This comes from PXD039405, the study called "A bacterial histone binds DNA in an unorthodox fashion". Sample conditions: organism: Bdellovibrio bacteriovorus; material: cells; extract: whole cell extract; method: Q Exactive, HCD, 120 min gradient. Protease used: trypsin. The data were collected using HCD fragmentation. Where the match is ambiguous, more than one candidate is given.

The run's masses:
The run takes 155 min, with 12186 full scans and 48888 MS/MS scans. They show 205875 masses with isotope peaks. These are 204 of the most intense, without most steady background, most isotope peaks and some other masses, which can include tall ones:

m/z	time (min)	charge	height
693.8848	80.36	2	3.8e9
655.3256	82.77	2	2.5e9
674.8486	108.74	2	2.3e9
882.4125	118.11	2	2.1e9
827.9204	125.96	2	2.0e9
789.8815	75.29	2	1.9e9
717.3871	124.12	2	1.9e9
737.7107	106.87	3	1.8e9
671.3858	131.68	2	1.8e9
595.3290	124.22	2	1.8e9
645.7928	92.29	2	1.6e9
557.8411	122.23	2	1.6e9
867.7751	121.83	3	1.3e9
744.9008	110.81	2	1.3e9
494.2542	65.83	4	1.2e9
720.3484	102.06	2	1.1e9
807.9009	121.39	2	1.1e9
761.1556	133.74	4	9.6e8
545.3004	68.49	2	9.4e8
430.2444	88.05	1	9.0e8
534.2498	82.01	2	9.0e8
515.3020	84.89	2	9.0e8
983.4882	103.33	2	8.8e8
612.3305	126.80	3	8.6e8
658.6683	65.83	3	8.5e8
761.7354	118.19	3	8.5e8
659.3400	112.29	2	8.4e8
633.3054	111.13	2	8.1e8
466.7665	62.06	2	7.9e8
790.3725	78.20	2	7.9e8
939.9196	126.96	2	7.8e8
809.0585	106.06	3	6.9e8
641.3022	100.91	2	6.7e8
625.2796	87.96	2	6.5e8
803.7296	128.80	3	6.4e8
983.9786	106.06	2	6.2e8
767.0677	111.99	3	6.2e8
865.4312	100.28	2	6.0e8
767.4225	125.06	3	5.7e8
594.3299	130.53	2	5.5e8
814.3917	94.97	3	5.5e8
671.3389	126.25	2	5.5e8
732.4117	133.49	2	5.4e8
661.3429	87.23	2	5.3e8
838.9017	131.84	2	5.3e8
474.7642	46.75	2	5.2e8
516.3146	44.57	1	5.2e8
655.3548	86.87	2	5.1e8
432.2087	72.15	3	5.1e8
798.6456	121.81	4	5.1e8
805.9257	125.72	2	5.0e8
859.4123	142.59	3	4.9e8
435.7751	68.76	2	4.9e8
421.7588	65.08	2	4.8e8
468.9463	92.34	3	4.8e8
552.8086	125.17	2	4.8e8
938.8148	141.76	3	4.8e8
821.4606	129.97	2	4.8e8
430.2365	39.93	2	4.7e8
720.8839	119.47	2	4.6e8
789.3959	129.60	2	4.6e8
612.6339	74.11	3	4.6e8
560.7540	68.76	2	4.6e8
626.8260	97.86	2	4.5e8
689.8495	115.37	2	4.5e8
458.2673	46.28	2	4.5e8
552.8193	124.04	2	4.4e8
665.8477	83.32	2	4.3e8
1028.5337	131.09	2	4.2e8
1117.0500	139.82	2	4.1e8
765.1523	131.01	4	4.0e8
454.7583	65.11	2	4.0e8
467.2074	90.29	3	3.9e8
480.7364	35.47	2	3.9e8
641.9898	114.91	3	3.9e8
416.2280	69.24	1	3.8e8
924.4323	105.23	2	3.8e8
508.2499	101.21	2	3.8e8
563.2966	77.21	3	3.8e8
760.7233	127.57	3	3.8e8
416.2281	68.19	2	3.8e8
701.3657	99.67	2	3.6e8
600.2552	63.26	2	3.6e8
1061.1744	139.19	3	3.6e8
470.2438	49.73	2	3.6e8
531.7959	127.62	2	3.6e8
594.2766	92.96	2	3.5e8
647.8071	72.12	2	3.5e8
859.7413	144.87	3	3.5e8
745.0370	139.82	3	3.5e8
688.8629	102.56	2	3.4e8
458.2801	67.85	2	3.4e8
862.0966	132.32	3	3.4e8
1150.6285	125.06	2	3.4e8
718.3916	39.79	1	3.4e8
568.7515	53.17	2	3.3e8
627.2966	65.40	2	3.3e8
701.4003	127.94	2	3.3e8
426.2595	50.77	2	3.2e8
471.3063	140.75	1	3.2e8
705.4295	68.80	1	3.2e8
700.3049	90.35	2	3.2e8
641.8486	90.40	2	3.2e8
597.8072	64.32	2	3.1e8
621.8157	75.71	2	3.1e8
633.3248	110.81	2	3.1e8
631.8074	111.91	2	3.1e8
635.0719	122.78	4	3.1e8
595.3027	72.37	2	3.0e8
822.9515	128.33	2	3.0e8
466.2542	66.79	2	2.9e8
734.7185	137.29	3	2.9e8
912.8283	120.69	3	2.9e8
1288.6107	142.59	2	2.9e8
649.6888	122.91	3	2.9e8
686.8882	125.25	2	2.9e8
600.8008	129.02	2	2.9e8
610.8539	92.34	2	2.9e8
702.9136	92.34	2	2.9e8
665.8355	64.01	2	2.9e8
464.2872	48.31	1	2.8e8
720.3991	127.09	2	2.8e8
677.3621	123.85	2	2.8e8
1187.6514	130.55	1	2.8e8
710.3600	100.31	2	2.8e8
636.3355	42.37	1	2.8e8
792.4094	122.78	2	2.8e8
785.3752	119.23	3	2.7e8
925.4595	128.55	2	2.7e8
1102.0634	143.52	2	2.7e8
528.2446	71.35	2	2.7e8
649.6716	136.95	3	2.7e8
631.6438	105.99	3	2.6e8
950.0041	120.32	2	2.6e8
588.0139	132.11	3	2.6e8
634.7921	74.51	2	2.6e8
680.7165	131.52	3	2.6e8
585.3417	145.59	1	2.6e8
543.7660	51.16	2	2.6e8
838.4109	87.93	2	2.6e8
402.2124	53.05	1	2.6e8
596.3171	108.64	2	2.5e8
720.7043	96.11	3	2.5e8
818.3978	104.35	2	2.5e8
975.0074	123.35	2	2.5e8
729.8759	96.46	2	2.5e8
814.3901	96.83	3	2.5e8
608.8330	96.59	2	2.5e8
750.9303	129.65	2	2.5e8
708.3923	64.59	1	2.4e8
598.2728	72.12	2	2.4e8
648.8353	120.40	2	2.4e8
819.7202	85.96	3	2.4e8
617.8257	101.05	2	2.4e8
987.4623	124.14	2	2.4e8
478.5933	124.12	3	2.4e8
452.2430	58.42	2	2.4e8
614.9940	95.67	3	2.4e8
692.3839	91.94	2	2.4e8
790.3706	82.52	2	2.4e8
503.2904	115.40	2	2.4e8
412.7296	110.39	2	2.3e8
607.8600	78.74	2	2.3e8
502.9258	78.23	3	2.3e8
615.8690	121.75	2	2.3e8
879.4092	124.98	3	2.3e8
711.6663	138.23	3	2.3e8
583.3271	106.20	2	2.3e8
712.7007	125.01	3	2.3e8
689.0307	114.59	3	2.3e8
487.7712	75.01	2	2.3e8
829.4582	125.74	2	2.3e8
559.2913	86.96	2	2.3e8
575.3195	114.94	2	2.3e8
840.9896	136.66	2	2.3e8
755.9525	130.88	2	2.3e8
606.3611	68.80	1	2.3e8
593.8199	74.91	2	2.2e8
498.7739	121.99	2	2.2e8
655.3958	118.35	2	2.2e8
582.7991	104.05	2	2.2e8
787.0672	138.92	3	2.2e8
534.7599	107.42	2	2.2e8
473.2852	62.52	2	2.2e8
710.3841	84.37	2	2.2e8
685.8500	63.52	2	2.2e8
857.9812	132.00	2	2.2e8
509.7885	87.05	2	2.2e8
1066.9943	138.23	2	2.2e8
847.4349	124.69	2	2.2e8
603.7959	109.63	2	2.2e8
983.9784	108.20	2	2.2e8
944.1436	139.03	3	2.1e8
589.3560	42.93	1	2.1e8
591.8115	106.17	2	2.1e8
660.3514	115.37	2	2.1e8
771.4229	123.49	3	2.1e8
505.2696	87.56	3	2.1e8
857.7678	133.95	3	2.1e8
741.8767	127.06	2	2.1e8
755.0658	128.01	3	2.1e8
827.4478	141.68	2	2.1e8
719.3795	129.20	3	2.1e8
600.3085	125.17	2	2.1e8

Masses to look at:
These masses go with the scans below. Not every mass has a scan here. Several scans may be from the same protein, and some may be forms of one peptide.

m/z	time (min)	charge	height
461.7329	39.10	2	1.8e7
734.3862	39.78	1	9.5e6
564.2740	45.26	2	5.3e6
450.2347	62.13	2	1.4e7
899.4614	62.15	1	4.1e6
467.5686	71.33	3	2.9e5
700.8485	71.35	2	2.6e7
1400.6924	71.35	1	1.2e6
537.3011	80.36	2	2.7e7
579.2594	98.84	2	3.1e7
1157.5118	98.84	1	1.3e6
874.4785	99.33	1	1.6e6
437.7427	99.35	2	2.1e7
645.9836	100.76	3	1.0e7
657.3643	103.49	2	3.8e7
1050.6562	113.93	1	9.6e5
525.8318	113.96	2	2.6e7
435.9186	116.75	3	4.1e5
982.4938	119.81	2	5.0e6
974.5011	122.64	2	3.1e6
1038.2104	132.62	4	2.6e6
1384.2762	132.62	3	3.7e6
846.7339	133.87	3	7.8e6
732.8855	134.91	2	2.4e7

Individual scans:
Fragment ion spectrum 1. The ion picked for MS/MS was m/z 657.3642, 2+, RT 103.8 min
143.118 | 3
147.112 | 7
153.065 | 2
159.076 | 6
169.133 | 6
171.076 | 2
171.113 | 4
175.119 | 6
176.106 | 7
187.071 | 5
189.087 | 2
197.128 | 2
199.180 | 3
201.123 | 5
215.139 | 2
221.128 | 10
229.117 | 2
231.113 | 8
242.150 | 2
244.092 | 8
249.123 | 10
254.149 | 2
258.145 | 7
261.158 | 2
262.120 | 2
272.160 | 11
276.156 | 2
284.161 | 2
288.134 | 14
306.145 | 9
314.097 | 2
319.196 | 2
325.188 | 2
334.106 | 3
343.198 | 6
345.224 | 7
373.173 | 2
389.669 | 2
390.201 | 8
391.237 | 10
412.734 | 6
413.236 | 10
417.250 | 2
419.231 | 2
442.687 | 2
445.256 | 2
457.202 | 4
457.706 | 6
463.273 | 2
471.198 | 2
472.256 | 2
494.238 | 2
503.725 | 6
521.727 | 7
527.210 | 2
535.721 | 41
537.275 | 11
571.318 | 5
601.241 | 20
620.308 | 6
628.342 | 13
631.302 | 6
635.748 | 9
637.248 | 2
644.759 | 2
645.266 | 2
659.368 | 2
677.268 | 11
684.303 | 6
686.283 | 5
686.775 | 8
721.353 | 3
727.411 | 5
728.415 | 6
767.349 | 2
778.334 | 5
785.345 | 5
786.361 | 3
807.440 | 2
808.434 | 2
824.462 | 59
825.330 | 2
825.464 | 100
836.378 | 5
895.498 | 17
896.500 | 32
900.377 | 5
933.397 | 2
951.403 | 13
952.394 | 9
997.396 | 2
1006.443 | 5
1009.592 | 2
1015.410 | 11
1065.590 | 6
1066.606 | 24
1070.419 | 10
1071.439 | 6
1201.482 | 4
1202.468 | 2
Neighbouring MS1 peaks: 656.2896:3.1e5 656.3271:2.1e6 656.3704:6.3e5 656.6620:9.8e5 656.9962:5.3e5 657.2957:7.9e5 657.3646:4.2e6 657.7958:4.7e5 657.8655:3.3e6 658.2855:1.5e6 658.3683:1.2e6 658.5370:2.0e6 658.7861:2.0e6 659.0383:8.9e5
Best match: FTGLAPVGPEGLR
ID confidence: 0.99
From: Stress response protein (yhbH, Q6MR69)
What each peak is: y1 175.12 | a2 221.13 | b2-H2O 231.11 | int(GLA) 242.15 | b2 249.12 | int(PVG) 254.15 | int(TGL) 272.16 | b3-H2O 288.13 | b3 306.15 | int(APVG) 325.19 | int(TGLA) 343.20 | y3 345.22 | a4 391.24 | y8++ 412.73 | b4 419.23 | b5-H2O 472.26 | y5 571.32 | y6 628.34 | y7 727.41 | y8-NH3 807.44 | y8 824.46 | y9 895.50

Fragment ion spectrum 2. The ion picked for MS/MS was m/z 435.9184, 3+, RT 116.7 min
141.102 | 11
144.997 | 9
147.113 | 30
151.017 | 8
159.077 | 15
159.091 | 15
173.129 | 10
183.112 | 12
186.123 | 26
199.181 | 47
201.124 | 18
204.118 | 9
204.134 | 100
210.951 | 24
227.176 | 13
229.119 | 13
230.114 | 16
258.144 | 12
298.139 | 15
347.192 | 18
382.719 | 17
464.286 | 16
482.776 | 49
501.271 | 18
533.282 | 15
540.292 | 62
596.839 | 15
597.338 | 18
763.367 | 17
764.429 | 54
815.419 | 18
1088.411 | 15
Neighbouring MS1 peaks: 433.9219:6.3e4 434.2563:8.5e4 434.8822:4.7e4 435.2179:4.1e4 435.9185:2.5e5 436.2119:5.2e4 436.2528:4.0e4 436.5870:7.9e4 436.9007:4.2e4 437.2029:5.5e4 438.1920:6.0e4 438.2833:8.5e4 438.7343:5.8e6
Best match: ILDSIK(+57.02)DFLGK
ID confidence: 0.75
From: Stress response protein (yhbH, Q6MR69), if the peptide is right
What each peak is: y1 147.11 | int(SI-CO) 173.13 | int(SI-H2O) 183.11 | y2-H2O 186.12 | a2 199.18 | int(SI) 201.12 | y2 204.13 | b2 227.18 | int(LD) 229.12 | y6++ 382.72 | y4 464.29 | y8++ 482.78 | y9++ 540.29 | y10++ 596.84 | y10++ iso1 597.34 | y6 764.43

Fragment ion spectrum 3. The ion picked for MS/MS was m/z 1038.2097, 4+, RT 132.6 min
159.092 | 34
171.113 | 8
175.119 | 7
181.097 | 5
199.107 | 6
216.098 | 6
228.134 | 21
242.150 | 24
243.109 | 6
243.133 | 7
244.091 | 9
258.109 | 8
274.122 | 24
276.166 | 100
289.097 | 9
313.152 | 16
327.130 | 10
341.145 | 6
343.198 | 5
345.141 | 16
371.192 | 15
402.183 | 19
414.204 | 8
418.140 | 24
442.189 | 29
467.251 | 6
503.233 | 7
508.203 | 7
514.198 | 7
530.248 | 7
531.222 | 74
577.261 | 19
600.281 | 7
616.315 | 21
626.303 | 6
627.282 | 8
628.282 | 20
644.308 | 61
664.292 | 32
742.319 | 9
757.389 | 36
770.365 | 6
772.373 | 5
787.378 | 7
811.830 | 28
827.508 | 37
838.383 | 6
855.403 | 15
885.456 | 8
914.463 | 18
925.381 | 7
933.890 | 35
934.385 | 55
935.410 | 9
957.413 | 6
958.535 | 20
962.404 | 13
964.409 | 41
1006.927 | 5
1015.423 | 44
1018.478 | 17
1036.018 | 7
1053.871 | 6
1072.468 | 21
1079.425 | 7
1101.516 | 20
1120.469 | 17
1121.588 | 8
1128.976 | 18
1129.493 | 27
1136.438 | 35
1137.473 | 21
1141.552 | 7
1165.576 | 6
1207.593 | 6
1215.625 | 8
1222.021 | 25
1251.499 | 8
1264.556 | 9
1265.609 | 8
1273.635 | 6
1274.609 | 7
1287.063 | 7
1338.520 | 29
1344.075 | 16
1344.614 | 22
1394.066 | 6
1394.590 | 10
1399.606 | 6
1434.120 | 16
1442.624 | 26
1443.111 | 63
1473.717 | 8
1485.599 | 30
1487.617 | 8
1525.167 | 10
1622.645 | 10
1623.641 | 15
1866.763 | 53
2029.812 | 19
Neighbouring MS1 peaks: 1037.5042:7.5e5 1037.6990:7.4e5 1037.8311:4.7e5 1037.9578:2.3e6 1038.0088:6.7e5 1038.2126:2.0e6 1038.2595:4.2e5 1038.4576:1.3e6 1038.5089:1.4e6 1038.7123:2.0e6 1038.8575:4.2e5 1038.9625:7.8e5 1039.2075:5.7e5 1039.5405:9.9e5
Best match: LC(+57.02)QEIIQTDYPTNEWNIYPFHFSDGDNWSGEDTR as its M+2 isotope
ID confidence: 0.75
Competing matches: LC(+57.02)QEIIQTDYPTN(+0.98)EWNIYPFHFSDGDNWSGEDTR as its M+1 isotope (prob. 0.20)
Either deamidation, or the instrument picked a heavier isotope.
From: Stress response protein (yhbH, Q6MR69)
What each peak is for the leading candidate: immonium W 159.09 | int(PT-CO) 171.11 | y1 175.12 | int(PT-H2O) 181.10 | int(PT) 199.11 | int(TN) 216.10 | int(NI) 228.13 | int(IQ) 242.15 | int(EI) 243.13 | int(NE) 244.09 | int(QE) 258.11 | b2 274.12 | y2 276.17 | int(C(+57.02)Q) 289.10 | int(PTN) 313.15 | int(QTD-H2O) 327.13 | int(IQT) 343.20 | int(QTD) 345.14 | int(QEI) 371.19 | b3 402.18 | int(C(+57.02)QE) 418.14 | int(QTDY) 508.20 | b4-NH3 514.20 | b4 531.22 | y5 577.26 | a5 616.32 | b5-H2O 626.30 | b5-NH3 627.28 | b5-NH3 iso1 628.28 | b5 644.31 | y6 664.29 | int(PTNEWN) 742.32 | b6 757.39 | y14++ 811.83 | b7 885.46 | y16-NH3++ 925.38 | y16++ 933.89 | y16++ iso1 934.39 | y8 964.41 | y17++ 1015.42 | y9 1079.43 | b9 1101.52 | y19-NH3++ 1120.47 | y19++ 1128.98 | y10 1136.44 | y20++ 1222.02 | y11 1251.50 | y12 1338.52 | b11-NH3 1344.61 | y23++ 1394.07 | y24-NH3++ 1434.12 | y24++ 1442.62 | y13 1485.60 | y14 1622.65 | y27-NH3++ 1623.64 | y16 1866.76 | y17 2029.81

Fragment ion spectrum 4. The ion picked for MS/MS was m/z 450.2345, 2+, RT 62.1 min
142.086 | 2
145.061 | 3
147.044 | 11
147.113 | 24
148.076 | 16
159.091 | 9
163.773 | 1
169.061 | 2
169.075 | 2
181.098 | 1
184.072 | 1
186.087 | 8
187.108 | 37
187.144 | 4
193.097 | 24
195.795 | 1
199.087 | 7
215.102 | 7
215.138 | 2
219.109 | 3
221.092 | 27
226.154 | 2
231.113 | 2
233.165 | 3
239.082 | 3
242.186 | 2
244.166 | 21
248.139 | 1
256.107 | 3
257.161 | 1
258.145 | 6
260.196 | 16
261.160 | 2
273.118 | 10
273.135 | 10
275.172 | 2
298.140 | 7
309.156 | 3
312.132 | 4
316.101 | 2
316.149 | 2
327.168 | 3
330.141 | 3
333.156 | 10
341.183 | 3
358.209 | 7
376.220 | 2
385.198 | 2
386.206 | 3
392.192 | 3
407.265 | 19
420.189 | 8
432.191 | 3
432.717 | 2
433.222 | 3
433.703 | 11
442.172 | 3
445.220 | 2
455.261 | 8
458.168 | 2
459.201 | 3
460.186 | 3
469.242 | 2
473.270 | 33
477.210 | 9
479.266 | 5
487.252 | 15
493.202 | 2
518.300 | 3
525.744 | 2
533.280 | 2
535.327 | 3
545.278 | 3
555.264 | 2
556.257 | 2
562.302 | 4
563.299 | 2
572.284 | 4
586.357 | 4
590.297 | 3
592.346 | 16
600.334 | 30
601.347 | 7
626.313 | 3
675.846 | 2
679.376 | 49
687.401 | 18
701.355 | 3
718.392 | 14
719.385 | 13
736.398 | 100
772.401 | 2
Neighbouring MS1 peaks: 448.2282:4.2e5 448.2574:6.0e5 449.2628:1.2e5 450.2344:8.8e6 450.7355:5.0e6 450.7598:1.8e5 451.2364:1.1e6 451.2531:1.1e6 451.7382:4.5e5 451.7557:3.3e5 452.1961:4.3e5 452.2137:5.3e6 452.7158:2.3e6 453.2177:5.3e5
Best match: YGSGQFLK
ID confidence: 0.99
From: Stress response protein (yhbH, Q6MR69)
What each peak is: int(GS) 145.06 | y1 147.11 | int(GQ) 186.09 | a2 193.10 | b2 221.09 | int(FL-CO) 233.17 | y2-H2O 242.19 | y2 260.20 | int(FL) 261.16 | int(SGQ) 273.12 | int(GSGQ) 330.14 | int(GQF) 333.16 | y3 407.27 | int(SGQF) 420.19 | b5 493.20 | y4-NH3 518.30 | y4 535.33 | y5 592.35 | y6 679.38 | y7-H2O 718.39 | y7 736.40

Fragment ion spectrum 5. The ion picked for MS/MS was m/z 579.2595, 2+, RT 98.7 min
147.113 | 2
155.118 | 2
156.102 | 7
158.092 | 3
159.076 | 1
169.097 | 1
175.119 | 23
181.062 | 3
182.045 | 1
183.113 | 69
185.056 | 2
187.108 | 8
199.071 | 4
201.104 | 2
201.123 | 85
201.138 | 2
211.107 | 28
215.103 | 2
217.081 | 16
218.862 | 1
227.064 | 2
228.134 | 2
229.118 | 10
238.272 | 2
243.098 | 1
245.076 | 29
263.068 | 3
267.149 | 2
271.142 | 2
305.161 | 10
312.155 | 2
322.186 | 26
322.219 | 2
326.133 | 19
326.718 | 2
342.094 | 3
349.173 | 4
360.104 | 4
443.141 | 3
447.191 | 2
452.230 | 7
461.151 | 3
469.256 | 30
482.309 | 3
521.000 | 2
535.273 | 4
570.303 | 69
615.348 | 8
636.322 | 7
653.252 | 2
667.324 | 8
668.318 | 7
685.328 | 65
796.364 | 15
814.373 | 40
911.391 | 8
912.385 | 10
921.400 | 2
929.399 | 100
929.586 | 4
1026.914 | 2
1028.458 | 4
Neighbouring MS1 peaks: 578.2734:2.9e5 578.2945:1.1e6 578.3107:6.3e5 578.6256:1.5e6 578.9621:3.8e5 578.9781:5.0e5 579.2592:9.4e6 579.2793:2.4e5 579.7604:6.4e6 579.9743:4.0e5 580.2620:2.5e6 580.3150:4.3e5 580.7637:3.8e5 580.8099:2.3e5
Best match: EVDEDTFFR
ID confidence: 0.99
From: Stress response protein (yhbH, Q6MR69)
What each peak is: y1-NH3 158.09 | y1 175.12 | int(VD-CO) 187.11 | int(DT-H2O) 199.07 | a2 201.12 | b2-H2O 211.11 | int(VD) 215.10 | int(DT) 217.08 | int(DE-H2O) 227.06 | b2 229.12 | int(DE) 245.08 | y2-NH3 305.16 | y2 322.19 | b3-H2O 326.13 | int(DED-H2O) 342.09 | int(DED) 360.10 | y3-NH3 452.23 | int(DEDT) 461.15 | y3 469.26 | y4 570.30 | y5-H2O 667.32 | y5 685.33 | y6-H2O 796.36 | y6 814.37 | y7-H2O 911.39 | y7 929.40 | y8 1028.46

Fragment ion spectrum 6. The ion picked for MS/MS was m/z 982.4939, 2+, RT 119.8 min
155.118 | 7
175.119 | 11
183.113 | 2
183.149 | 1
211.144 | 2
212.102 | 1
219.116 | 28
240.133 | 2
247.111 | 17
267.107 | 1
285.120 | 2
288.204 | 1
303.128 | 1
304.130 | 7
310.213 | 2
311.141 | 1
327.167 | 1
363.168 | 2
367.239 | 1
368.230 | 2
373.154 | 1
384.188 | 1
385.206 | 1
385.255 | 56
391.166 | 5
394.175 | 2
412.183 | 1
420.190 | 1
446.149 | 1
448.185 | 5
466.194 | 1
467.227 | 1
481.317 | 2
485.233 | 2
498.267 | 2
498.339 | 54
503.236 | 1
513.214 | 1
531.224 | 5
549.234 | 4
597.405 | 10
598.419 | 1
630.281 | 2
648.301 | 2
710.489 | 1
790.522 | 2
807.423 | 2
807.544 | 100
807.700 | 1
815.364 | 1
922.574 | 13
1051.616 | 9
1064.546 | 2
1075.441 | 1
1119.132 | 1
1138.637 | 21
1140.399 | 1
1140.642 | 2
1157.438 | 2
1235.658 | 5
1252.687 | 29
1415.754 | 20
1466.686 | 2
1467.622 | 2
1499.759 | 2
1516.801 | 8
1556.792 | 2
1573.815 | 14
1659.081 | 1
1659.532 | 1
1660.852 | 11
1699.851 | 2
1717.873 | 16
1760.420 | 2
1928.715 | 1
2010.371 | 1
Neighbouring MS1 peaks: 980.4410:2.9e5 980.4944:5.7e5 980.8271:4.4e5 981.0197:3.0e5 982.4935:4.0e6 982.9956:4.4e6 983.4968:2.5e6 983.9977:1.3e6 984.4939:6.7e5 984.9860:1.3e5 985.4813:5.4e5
Best match: M(+15.99)VGSGTYNSEDPLVLPIR
ID confidence: 0.99
From: Stress response protein (yhbH, Q6MR69)
What each peak is: y1 175.12 | b2-CH4SO 183.11 | int(PL-CO) 183.15 | int(PL) 211.14 | a2 219.12 | b3-CH4SO 240.13 | b2 247.11 | y2 288.20 | int(GSGT) 303.13 | b3 304.13 | int(PLV) 310.21 | b4-CH4SO 327.17 | a4 363.17 | y3-NH3 368.23 | b4-H2O 373.15 | b5-CH4SO 384.19 | y3 385.26 | b4 391.17 | a5 420.19 | int(NSED) 446.15 | b5 448.19 | int(TYNS) 466.19 | y4-NH3 481.32 | b6-CH4SO 485.23 | y4 498.34 | b6-H2O 531.22 | b6 549.23 | y5 597.41 | b7-CH4SO 648.30 | y6 710.49 | y7-NH3 790.52 | y7 807.54 | y8 922.57 | y9 1051.62 | y10 1138.64 | b11-NH3 1140.40 | b11 1157.44 | y11-NH3 1235.66 | y11 1252.69 | y12 1415.75 | y13-NH3 1499.76 | y13 1516.80 | y14-NH3 1556.79 | y14 1573.82 | y15 1660.85 | y16-H2O 1699.85 | y16 1717.87

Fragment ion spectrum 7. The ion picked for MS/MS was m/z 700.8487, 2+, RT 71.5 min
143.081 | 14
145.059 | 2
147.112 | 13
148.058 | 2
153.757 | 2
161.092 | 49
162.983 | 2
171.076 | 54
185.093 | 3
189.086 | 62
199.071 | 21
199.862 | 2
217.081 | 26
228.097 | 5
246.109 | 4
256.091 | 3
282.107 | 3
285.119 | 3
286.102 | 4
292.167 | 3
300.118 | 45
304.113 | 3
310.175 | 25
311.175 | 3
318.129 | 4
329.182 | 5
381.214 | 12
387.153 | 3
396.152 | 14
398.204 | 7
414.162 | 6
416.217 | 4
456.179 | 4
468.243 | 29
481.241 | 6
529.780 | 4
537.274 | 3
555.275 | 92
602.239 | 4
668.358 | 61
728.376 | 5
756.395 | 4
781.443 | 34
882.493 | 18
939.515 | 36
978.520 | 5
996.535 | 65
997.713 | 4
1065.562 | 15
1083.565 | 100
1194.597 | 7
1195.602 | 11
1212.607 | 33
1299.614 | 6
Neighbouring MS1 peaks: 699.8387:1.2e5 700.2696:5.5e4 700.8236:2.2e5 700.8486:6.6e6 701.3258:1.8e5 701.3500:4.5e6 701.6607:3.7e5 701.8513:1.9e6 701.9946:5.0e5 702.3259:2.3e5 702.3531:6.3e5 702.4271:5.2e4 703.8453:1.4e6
Best match: TSESGGTLISSAYK
ID confidence: 0.99
From: Stress response protein (yhbH, Q6MR69)
What each peak is: int(SG) 145.06 | y1 147.11 | a2 161.09 | b2-H2O 171.08 | b2 189.09 | int(SE-H2O) 199.07 | int(SE) 217.08 | int(SSA-H2O) 228.10 | int(SSA) 246.11 | int(SES-H2O) 286.10 | y2-H2O 292.17 | b3-H2O 300.12 | int(SES) 304.11 | y2 310.18 | b3 318.13 | int(GGTL) 329.18 | y3 381.21 | b4-H2O 387.15 | y4 468.24 | y5 555.28 | b7-H2O 602.24 | y6 668.36 | y7 781.44 | y8 882.49 | y9 939.52 | y10-H2O 978.52 | y10 996.54 | y11-H2O 1065.56 | y11 1083.57 | y12-H2O 1194.60 | y12 1212.61

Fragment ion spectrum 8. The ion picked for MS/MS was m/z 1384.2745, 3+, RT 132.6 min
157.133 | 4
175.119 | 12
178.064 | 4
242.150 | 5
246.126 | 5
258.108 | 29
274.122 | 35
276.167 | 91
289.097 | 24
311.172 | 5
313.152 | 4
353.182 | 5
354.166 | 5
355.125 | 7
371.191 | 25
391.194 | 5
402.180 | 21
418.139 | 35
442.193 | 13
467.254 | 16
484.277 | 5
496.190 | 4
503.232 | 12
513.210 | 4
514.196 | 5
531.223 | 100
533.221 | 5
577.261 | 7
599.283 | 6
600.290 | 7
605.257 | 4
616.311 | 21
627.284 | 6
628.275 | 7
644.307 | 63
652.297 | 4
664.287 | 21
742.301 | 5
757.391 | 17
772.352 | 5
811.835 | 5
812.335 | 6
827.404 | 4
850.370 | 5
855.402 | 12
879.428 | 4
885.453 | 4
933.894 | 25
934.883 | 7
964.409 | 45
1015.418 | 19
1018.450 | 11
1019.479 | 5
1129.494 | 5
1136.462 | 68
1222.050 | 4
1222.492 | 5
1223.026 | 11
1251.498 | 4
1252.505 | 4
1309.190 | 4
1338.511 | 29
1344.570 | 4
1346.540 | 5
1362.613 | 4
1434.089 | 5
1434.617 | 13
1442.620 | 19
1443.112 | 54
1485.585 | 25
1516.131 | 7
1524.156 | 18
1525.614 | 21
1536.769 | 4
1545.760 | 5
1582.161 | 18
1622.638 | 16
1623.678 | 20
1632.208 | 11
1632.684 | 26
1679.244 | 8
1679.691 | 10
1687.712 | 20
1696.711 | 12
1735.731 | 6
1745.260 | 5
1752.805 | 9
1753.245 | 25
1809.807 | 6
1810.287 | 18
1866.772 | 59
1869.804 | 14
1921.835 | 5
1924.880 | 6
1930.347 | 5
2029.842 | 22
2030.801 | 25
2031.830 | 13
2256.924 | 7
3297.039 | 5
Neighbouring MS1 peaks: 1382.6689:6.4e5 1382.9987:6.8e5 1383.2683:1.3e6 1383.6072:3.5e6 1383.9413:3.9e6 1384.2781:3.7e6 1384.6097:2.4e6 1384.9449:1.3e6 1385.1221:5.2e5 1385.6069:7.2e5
Best match: LC(+57.02)QEIIQTDYPTNEWN(+0.98)IYPFHFSDGDNWSGEDTR as its M+2 isotope
ID confidence: 0.50
Competing matches: LC(+57.02)QEIIQTDYPTN(+0.98)EWNIYPFHFSDGDNWSGEDTR as its M+2 isotope (prob. 0.40)
From: Stress response protein (yhbH, Q6MR69)
What each peak is for the leading candidate: y1 175.12 | int(IQ) 242.15 | a2 246.13 | int(QE) 258.11 | b2 274.12 | y2 276.17 | int(C(+57.02)Q) 289.10 | int(PTN) 313.15 | int(QEI-H2O) 353.18 | int(QEI) 371.19 | y3 391.19 | b3 402.18 | int(C(+57.02)QE) 418.14 | int(PTNE) 442.19 | int(QEII) 484.28 | a4 503.23 | b4-H2O 513.21 | b4-NH3 514.20 | b4 531.22 | y5 577.26 | a5 616.31 | b5-NH3 627.28 | int(PTNEW) 628.28 | b5 644.31 | y6 664.29 | b6 757.39 | y14++ 811.84 | y14++ iso1 812.34 | y7 850.37 | b7 885.45 | y16++ 933.89 | y8 964.41 | y17++ 1015.42 | y19++ 1129.49 | y10 1136.46 | y11 1251.50 | y11 iso1 1252.51 | y12 1338.51 | y24-H2O++ 1434.09 | y24-NH3++ 1434.62 | y24++ 1443.11 | y13 1485.59 | y25-NH3++ 1516.13 | y26++ 1582.16 | y14 1622.64 | y27-H2O++ 1623.68 | y27++ 1632.68 | y28-H2O++ 1687.71 | y28++ 1696.71 | y29++ 1753.25 | y30++ 1809.81 | y16 1866.77 | y17 2029.84

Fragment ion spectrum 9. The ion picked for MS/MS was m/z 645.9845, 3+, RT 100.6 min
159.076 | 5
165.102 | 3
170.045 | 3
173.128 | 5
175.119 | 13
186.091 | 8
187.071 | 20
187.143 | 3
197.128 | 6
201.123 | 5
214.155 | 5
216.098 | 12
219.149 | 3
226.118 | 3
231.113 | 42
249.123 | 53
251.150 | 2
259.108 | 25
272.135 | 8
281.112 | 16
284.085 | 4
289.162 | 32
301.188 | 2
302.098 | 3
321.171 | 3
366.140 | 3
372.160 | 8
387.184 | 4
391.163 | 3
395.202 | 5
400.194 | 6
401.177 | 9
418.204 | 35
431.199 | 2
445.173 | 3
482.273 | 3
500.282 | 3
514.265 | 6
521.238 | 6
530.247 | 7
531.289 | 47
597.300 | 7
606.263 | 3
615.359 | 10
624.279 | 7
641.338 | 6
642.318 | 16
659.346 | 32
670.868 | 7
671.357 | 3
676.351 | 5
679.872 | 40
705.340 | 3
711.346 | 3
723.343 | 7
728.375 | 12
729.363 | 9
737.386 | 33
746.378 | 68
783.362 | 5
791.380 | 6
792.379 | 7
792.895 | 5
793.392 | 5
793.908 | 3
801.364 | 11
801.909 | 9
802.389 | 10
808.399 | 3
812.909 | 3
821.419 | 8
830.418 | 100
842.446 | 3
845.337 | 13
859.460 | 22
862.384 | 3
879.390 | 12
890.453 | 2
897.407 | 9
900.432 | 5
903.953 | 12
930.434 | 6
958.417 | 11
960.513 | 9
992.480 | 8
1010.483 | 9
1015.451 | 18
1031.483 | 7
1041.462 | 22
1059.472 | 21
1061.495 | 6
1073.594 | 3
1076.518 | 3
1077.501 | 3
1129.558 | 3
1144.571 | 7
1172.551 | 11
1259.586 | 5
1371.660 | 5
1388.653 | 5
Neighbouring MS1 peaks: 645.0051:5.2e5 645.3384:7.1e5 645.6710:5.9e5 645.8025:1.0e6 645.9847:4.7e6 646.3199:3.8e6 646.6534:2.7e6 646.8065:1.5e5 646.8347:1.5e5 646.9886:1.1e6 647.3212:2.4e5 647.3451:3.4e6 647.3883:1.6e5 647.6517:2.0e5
Best match: EFGEDERLTLSQIENR
ID confidence: 0.99
From: Stress response protein (yhbH, Q6MR69)
What each peak is: int(GE-CO) 159.08 | int(LS-CO) 173.13 | y1 175.12 | int(GE) 187.07 | int(LS) 201.12 | int(SQ) 216.10 | a2 249.12 | b2-H2O 259.11 | y2-NH3 272.14 | int(GED-H2O) 284.09 | y2 289.16 | int(GED) 302.10 | y5-H2O++ 321.17 | y3-H2O 400.19 | y3-NH3 401.18 | y3 418.20 | b4-H2O 445.17 | int(ERLT) 500.28 | y4-NH3 514.27 | y4 531.29 | y5-H2O 641.34 | y5-NH3 642.32 | y5 659.35 | y11-H2O++ 670.87 | y11-NH3++ 671.36 | y11++ 679.87 | y6-H2O 728.38 | y12++ 737.39 | y6 746.38 | y13-H2O++ 792.90 | y13-NH3++ 793.39 | y13++ 801.91 | y14-H2O++ 821.42 | y14++ 830.42 | b7-H2O 845.34 | y7 859.46 | y15++ 903.95 | y8 960.51 | b9-H2O 1059.47 | y9 1073.59 | b10-H2O 1172.55 | b11-H2O 1259.59

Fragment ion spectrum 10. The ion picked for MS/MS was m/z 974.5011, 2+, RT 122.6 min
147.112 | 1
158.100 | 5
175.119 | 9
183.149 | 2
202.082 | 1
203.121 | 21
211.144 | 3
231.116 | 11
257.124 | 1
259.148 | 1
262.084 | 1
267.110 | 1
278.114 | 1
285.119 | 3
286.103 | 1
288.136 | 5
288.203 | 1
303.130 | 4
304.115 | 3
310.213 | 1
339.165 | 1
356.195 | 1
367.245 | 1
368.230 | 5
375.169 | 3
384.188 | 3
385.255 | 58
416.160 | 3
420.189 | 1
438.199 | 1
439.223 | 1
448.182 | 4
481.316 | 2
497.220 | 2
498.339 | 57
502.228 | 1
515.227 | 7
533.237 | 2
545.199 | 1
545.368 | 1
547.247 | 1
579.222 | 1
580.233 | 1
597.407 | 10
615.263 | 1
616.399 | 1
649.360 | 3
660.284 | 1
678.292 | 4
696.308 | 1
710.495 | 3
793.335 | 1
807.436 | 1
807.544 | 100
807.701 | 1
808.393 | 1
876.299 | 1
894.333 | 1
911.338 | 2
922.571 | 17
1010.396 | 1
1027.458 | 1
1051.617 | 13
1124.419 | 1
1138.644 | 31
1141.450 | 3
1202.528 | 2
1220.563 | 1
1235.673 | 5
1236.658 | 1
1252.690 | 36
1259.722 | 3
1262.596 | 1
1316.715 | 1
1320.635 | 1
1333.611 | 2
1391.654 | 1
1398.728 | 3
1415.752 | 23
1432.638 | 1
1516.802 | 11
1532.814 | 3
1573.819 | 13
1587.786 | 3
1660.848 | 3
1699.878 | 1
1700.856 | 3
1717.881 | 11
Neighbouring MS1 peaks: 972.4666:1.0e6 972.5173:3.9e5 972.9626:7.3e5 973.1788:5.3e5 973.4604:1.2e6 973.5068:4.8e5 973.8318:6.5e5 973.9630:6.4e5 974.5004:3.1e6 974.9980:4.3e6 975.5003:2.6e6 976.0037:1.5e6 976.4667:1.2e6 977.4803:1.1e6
Against scan 6, the neutral mass is about 15.99 Da lighter. Shared peaks include scan 6's y9, y10, y11, y12, y13, y14, y15 and y16. Shifted by that mass: scan 6's b6 to 533.24, b11 to 1141.45.
Best match: MVGSGTYNSEDPLVLPIR
ID confidence: 0.90
From: Stress response protein (yhbH, Q6MR69)
What each peak is: y1 175.12 | int(PL-CO) 183.15 | int(NS) 202.08 | a2 203.12 | int(PL) 211.14 | b2 231.12 | int(YN) 278.11 | b3 288.14 | y2 288.20 | int(GSGT) 303.13 | int(PLV) 310.21 | y3-H2O 367.25 | y3-NH3 368.23 | b4 375.17 | y3 385.26 | y4-NH3 481.32 | y4 498.34 | b6-H2O 515.23 | b6 533.24 | y5 597.41 | b7-H2O 678.29 | b7 696.31 | y6 710.50 | y7 807.54 | y8 922.57 | y9 1051.62 | b11-NH3 1124.42 | y10 1138.64 | b11 1141.45 | y11-NH3 1235.67 | y11 1252.69 | y12-NH3 1398.73 | y12 1415.75 | b14-H2O 1432.64 | y13 1516.80 | y14 1573.82 | y15 1660.85 | y16-H2O 1699.88 | y16-NH3 1700.86 | y16 1717.88

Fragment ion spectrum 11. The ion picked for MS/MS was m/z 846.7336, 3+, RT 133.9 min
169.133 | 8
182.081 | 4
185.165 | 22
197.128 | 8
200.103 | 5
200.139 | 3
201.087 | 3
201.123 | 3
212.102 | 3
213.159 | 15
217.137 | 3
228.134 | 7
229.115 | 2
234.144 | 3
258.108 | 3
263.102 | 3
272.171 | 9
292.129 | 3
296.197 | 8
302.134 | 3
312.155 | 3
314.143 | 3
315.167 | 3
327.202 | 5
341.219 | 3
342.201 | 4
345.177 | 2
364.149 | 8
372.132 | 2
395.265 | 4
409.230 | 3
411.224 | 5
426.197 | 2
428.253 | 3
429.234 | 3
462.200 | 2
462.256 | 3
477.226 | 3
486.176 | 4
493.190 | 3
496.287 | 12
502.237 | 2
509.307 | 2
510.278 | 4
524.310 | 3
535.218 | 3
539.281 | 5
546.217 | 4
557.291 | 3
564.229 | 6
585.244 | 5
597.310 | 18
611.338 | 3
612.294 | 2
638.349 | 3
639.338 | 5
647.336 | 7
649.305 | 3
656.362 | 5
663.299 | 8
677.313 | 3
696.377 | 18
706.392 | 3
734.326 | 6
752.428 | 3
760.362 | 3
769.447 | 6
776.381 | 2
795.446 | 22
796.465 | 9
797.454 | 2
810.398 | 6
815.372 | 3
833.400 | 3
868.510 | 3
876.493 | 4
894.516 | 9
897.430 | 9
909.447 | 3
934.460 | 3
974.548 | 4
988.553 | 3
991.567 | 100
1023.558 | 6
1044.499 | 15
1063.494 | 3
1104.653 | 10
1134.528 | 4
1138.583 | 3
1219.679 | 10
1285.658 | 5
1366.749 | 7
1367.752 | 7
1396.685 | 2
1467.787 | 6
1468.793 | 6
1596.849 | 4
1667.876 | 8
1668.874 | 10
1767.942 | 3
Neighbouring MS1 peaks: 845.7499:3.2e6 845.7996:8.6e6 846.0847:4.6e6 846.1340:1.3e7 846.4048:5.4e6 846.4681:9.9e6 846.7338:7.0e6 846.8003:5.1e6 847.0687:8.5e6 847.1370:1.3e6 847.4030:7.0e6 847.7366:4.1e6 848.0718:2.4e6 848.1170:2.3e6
Best match: MLQEFFLPNC(+57.02)NVFSYGQVESK as its M+1 isotope
ID confidence: 0.80
From: Stress response protein (yhbH, Q6MR69), if the peptide is right
What each peak is: a2 217.14 | y2 234.14 | y6-H2O++ 315.17 | y3-H2O 345.18 | y4 462.26 | b4 502.24 | y6 647.34 | b5 649.31 | y7 810.40 | y8 897.43 | b7 909.45 | y9 1044.50

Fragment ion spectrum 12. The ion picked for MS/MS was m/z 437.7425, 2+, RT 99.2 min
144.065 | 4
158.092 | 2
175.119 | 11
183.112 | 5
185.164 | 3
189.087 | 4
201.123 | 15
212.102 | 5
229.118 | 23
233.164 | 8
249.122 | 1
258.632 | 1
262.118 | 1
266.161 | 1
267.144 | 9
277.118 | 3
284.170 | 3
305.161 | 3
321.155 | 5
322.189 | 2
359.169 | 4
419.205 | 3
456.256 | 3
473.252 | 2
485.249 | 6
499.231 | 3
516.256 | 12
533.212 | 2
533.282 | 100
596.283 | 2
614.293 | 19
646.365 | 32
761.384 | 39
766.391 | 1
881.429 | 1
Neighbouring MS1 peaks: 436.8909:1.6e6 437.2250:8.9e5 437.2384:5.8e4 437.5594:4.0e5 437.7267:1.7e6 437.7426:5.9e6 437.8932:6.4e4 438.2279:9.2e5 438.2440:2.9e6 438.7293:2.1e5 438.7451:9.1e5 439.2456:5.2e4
Best match: IDIPNFR
ID confidence: 0.99
From: Stress response protein (yhbH, Q6MR69)
What each peak is: y1-NH3 158.09 | y1 175.12 | a2 201.12 | int(PN) 212.10 | b2 229.12 | y4-NH3++ 258.63 | int(NF) 262.12 | y4++ 267.14 | y2-NH3 305.16 | y2 322.19 | int(PNF) 359.17 | y3-NH3 419.21 | y4-NH3 516.26 | y4 533.28 | y5 646.37

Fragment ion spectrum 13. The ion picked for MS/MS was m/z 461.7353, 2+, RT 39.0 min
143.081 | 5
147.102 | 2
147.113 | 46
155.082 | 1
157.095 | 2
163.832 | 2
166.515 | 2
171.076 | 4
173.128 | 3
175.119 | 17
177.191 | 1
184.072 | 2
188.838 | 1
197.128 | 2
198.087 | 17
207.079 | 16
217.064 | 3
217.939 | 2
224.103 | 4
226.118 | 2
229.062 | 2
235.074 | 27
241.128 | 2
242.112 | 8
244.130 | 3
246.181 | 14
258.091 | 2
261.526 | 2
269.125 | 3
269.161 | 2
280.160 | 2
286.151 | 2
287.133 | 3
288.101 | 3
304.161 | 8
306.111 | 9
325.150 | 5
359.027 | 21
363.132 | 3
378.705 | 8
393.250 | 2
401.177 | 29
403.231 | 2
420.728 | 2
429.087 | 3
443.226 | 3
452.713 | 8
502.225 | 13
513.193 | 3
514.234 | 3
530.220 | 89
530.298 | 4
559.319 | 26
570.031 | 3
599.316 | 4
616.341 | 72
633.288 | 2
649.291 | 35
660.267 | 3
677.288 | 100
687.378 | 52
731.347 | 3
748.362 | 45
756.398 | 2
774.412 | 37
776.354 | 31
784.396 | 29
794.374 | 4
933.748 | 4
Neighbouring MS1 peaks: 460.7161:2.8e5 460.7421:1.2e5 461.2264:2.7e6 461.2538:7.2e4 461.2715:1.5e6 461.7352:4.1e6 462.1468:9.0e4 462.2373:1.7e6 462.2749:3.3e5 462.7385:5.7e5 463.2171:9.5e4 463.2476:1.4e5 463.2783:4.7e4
Best match: REDEFVK
ID confidence: 0.98
From: Stress response protein (yhbH, Q6MR69)
What each peak is: y1 147.11 | y2 246.18 | b2-NH3 269.13 | b2 286.15 | y3 393.25 | b3 401.18 | a4 502.23 | b4-NH3 513.19 | b4 530.22 | a5 649.29 | b5-NH3 660.27 | b5 677.29 | a6 748.36 | b6 776.35

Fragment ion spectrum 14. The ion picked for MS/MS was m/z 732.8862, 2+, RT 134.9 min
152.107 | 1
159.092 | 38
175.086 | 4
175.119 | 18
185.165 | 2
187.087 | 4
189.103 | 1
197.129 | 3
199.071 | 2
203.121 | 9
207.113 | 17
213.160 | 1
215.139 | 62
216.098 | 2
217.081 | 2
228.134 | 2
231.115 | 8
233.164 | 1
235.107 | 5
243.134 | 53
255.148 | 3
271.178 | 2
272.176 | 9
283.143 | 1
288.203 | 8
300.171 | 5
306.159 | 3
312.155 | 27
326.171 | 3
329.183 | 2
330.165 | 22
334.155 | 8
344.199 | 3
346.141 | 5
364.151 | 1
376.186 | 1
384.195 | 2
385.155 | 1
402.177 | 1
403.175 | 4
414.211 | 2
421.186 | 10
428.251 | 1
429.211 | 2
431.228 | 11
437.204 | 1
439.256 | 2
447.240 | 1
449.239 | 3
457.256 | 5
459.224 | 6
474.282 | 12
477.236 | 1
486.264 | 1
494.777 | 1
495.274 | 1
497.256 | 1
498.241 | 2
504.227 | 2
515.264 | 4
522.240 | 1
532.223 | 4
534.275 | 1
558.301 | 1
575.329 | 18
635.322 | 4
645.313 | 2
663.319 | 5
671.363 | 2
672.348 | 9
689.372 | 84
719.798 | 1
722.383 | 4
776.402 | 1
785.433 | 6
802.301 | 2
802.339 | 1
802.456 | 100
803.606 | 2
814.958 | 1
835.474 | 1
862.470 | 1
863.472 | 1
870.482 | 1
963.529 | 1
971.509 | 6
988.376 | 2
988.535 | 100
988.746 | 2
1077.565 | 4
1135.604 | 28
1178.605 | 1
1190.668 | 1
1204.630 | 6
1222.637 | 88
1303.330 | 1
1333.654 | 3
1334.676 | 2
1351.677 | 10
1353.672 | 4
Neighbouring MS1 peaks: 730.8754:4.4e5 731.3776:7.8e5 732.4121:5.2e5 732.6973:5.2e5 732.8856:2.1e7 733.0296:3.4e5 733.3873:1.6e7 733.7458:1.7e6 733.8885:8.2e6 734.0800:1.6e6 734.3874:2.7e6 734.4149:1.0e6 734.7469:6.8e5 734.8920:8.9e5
Best match: LESFWINTWLR
ID confidence: 0.99
From: Stress response protein (yhbH, Q6MR69)
What each peak is: immonium W 159.09 | y1 175.12 | int(ES-H2O) 199.07 | int(SF-CO) 207.11 | a2 215.14 | int(NT) 216.10 | int(ES) 217.08 | int(IN) 228.13 | int(SF) 235.11 | b2 243.13 | y2-NH3 271.18 | int(WI-CO) 272.18 | y2 288.20 | int(WI) 300.17 | int(FW-CO) 306.16 | b3-H2O 312.16 | int(INT) 329.18 | b3 330.17 | int(FW) 334.16 | int(ESF-H2O) 346.14 | int(ESF) 364.15 | int(NTW) 402.18 | int(SFW-H2O) 403.18 | int(WIN) 414.21 | int(SFW) 421.19 | int(FWI) 447.24 | a4 449.24 | y3-NH3 457.26 | b4-H2O 459.22 | y3 474.28 | b4 477.24 | y7-NH3++ 486.26 | int(WINT) 515.26 | y4-NH3 558.30 | y4 575.33 | a5 635.32 | b5 663.32 | y5-H2O 671.36 | y5-NH3 672.35 | y5 689.37 | b6 776.40 | y6-NH3 785.43 | y6 802.46 | y7-NH3 971.51 | y7 988.54 | y8 1135.60 | y9-H2O 1204.63 | y9 1222.64 | y10 1351.68

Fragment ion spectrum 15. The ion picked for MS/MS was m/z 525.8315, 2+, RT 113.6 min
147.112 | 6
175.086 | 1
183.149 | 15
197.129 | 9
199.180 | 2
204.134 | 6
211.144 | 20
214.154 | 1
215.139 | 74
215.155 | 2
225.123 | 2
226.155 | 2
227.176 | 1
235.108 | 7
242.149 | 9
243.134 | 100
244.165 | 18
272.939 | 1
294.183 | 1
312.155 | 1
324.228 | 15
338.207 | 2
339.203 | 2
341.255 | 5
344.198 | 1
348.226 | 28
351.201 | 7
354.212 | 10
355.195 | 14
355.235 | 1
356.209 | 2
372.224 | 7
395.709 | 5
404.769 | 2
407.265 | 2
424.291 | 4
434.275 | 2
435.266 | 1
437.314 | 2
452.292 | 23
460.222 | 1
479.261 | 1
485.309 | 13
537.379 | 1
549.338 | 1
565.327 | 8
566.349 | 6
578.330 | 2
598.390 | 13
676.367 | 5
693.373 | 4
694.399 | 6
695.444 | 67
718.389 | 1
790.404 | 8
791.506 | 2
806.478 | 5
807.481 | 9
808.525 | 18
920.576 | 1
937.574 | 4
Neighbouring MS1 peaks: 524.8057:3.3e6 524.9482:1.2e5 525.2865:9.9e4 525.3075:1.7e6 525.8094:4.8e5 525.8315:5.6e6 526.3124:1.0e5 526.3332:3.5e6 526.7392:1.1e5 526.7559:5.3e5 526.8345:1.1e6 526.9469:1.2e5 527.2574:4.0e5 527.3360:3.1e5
Best match: LELPLIQPK
ID confidence: 0.99
From: Stress response protein (yhbH, Q6MR69)
What each peak is: y1 147.11 | int(LP-CO) 183.15 | int(LI-CO) 199.18 | int(LP) 211.14 | int(IQ-CO) 214.15 | a2 215.14 | b2-H2O 225.12 | y2-H2O 226.16 | int(LI) 227.18 | int(IQ) 242.15 | b2 243.13 | y2 244.17 | int(LPL) 324.23 | b3-H2O 338.21 | int(IQP) 339.20 | y6++ 348.23 | y3-H2O 354.21 | y3-NH3 355.20 | int(LIQ) 355.24 | y3 372.22 | y7++ 404.77 | b4-H2O 435.27 | int(LPLI) 437.31 | y4 485.31 | int(PLIQP) 549.34 | b5 566.35 | y5 598.39 | y6 695.44 | y7-NH3 791.51 | y7 808.53 | y8 937.57

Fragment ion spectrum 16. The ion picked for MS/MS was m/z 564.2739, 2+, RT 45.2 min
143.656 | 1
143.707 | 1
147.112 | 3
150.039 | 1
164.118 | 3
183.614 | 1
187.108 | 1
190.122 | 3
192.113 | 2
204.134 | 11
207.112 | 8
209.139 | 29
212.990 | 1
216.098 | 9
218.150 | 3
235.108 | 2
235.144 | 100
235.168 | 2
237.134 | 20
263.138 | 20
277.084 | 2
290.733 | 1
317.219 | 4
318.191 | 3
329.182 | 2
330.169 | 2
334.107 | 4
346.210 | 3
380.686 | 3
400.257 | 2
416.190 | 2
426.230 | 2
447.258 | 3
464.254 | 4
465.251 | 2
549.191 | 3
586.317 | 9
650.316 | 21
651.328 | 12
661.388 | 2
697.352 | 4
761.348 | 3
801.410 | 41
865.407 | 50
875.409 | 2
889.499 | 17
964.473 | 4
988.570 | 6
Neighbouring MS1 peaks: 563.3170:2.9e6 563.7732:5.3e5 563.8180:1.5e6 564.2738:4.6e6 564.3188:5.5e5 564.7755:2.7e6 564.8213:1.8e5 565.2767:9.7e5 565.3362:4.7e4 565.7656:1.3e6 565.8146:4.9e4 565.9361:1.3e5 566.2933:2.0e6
Best match: YVSQGEM(+15.99)IGK
ID confidence: 0.99
From: Stress response protein (yhbH, Q6MR69)
What each peak is: y1 147.11 | y2-NH3 187.11 | y2 204.13 | int(SQ) 216.10 | a2 235.14 | b2 263.14 | int(EM(+15.99)) 277.08 | y3 317.22 | int(GEM(+15.99)) 334.11 | y7-H2O++ 380.69 | y4-CH4SO 400.26 | y4 464.25 | y6-CH4SO 586.32 | y6 650.32 | y7-NH3 761.35 | y8-CH4SO 801.41 | y8 865.41 | y9 964.47
Probable co-eluting peptide: HVVETLTQAK (2+, m/z 563.32): y2 218.15 | b2 237.13 | y3 346.21 | y4 447.26 | y6 661.39 | y8 889.50 | y9 988.57

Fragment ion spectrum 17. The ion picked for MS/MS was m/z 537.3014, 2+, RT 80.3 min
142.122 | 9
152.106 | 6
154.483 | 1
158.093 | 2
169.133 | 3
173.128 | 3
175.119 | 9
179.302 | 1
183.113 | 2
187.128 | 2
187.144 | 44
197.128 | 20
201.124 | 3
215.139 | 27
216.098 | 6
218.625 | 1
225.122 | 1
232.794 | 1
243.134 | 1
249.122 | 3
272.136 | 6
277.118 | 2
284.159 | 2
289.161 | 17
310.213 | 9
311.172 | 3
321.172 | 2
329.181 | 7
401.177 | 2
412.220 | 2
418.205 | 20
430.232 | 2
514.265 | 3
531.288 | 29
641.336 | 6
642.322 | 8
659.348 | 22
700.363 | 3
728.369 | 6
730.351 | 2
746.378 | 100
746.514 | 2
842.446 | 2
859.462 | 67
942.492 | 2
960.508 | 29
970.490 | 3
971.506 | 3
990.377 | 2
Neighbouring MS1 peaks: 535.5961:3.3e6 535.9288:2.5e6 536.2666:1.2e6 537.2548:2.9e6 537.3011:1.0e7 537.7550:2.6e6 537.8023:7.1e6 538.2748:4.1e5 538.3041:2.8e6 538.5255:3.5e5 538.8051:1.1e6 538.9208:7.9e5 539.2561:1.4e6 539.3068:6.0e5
Relative to scan 9, the neutral mass is about 862.34 Da lighter. Recurring here: that scan's y1, y2, y3, y4, y5, y6, y7 and y8.
Best match: LTLSQIENR
ID confidence: 0.99
From: Stress response protein (yhbH, Q6MR69)
What each peak is: y1-NH3 158.09 | int(LS-CO) 173.13 | y1 175.12 | int(LS-H2O) 183.11 | a2 187.14 | b2-H2O 197.13 | int(LS) 201.12 | b2 215.14 | int(SQ) 216.10 | int(IE-H2O) 225.12 | int(IE) 243.13 | y2-NH3 272.14 | y2 289.16 | b3-H2O 310.21 | int(LSQ-H2O) 311.17 | y5-H2O++ 321.17 | int(LSQ) 329.18 | y3-NH3 401.18 | y3 418.21 | y7++ 430.23 | y4-NH3 514.27 | y4 531.29 | y5-H2O 641.34 | y5-NH3 642.32 | y5 659.35 | y6-H2O 728.37 | y6 746.38 | y7 859.46 | y8-H2O 942.49 | y8 960.51

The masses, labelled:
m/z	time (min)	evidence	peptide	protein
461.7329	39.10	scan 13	REDEFVK	yhbH
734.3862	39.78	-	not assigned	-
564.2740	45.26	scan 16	YVSQGEM(+15.99)IGK	yhbH
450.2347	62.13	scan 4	YGSGQFLK	yhbH
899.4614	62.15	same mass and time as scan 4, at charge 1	YGSGQFLK	yhbH
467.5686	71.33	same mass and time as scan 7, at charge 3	TSESGGTLISSAYK	yhbH
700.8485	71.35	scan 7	TSESGGTLISSAYK	yhbH
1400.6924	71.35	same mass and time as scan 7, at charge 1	TSESGGTLISSAYK	yhbH
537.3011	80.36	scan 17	LTLSQIENR	yhbH
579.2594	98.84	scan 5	EVDEDTFFR	yhbH
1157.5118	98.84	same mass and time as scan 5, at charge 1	EVDEDTFFR	yhbH
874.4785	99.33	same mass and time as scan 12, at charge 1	IDIPNFR	yhbH
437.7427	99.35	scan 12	IDIPNFR	yhbH
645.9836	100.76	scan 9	EFGEDERLTLSQIENR	yhbH
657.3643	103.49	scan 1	FTGLAPVGPEGLR	yhbH
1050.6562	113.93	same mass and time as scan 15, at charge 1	LELPLIQPK	yhbH
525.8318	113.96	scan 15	LELPLIQPK	yhbH
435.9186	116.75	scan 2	ILDSIK(+57.02)DFLGK (uncertain)	yhbH, if the peptide is right
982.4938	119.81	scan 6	M(+15.99)VGSGTYNSEDPLVLPIR	yhbH
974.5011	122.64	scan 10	MVGSGTYNSEDPLVLPIR	yhbH
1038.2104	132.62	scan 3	LC(+57.02)QEIIQTDYPTNEWNIYPFHFSDGDNWSGEDTR as its M+2 isotope (uncertain)	yhbH
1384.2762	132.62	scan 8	LC(+57.02)QEIIQTDYPTNEWN(+0.98)IYPFHFSDGDNWSGEDTR as its M+2 isotope (uncertain)	yhbH
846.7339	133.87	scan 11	MLQEFFLPNC(+57.02)NVFSYGQVESK as its M+1 isotope (uncertain)	yhbH, if the peptide is right
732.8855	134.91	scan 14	LESFWINTWLR	yhbH

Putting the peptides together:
- Scans 1, 3, 4, 5, 6, 7, 8, 9, 10, 12, 13, 14, 15, 16 and 17: 13 peptides of Stress response protein (yhbH, Q6MR69). These scans cover residues 25-41, 47-53, 110-118, 130-142, 155-172, 212-222, 241-297, 323-330 and 335-350 of its 365 residues. Scans 2 and 11 may belong here too.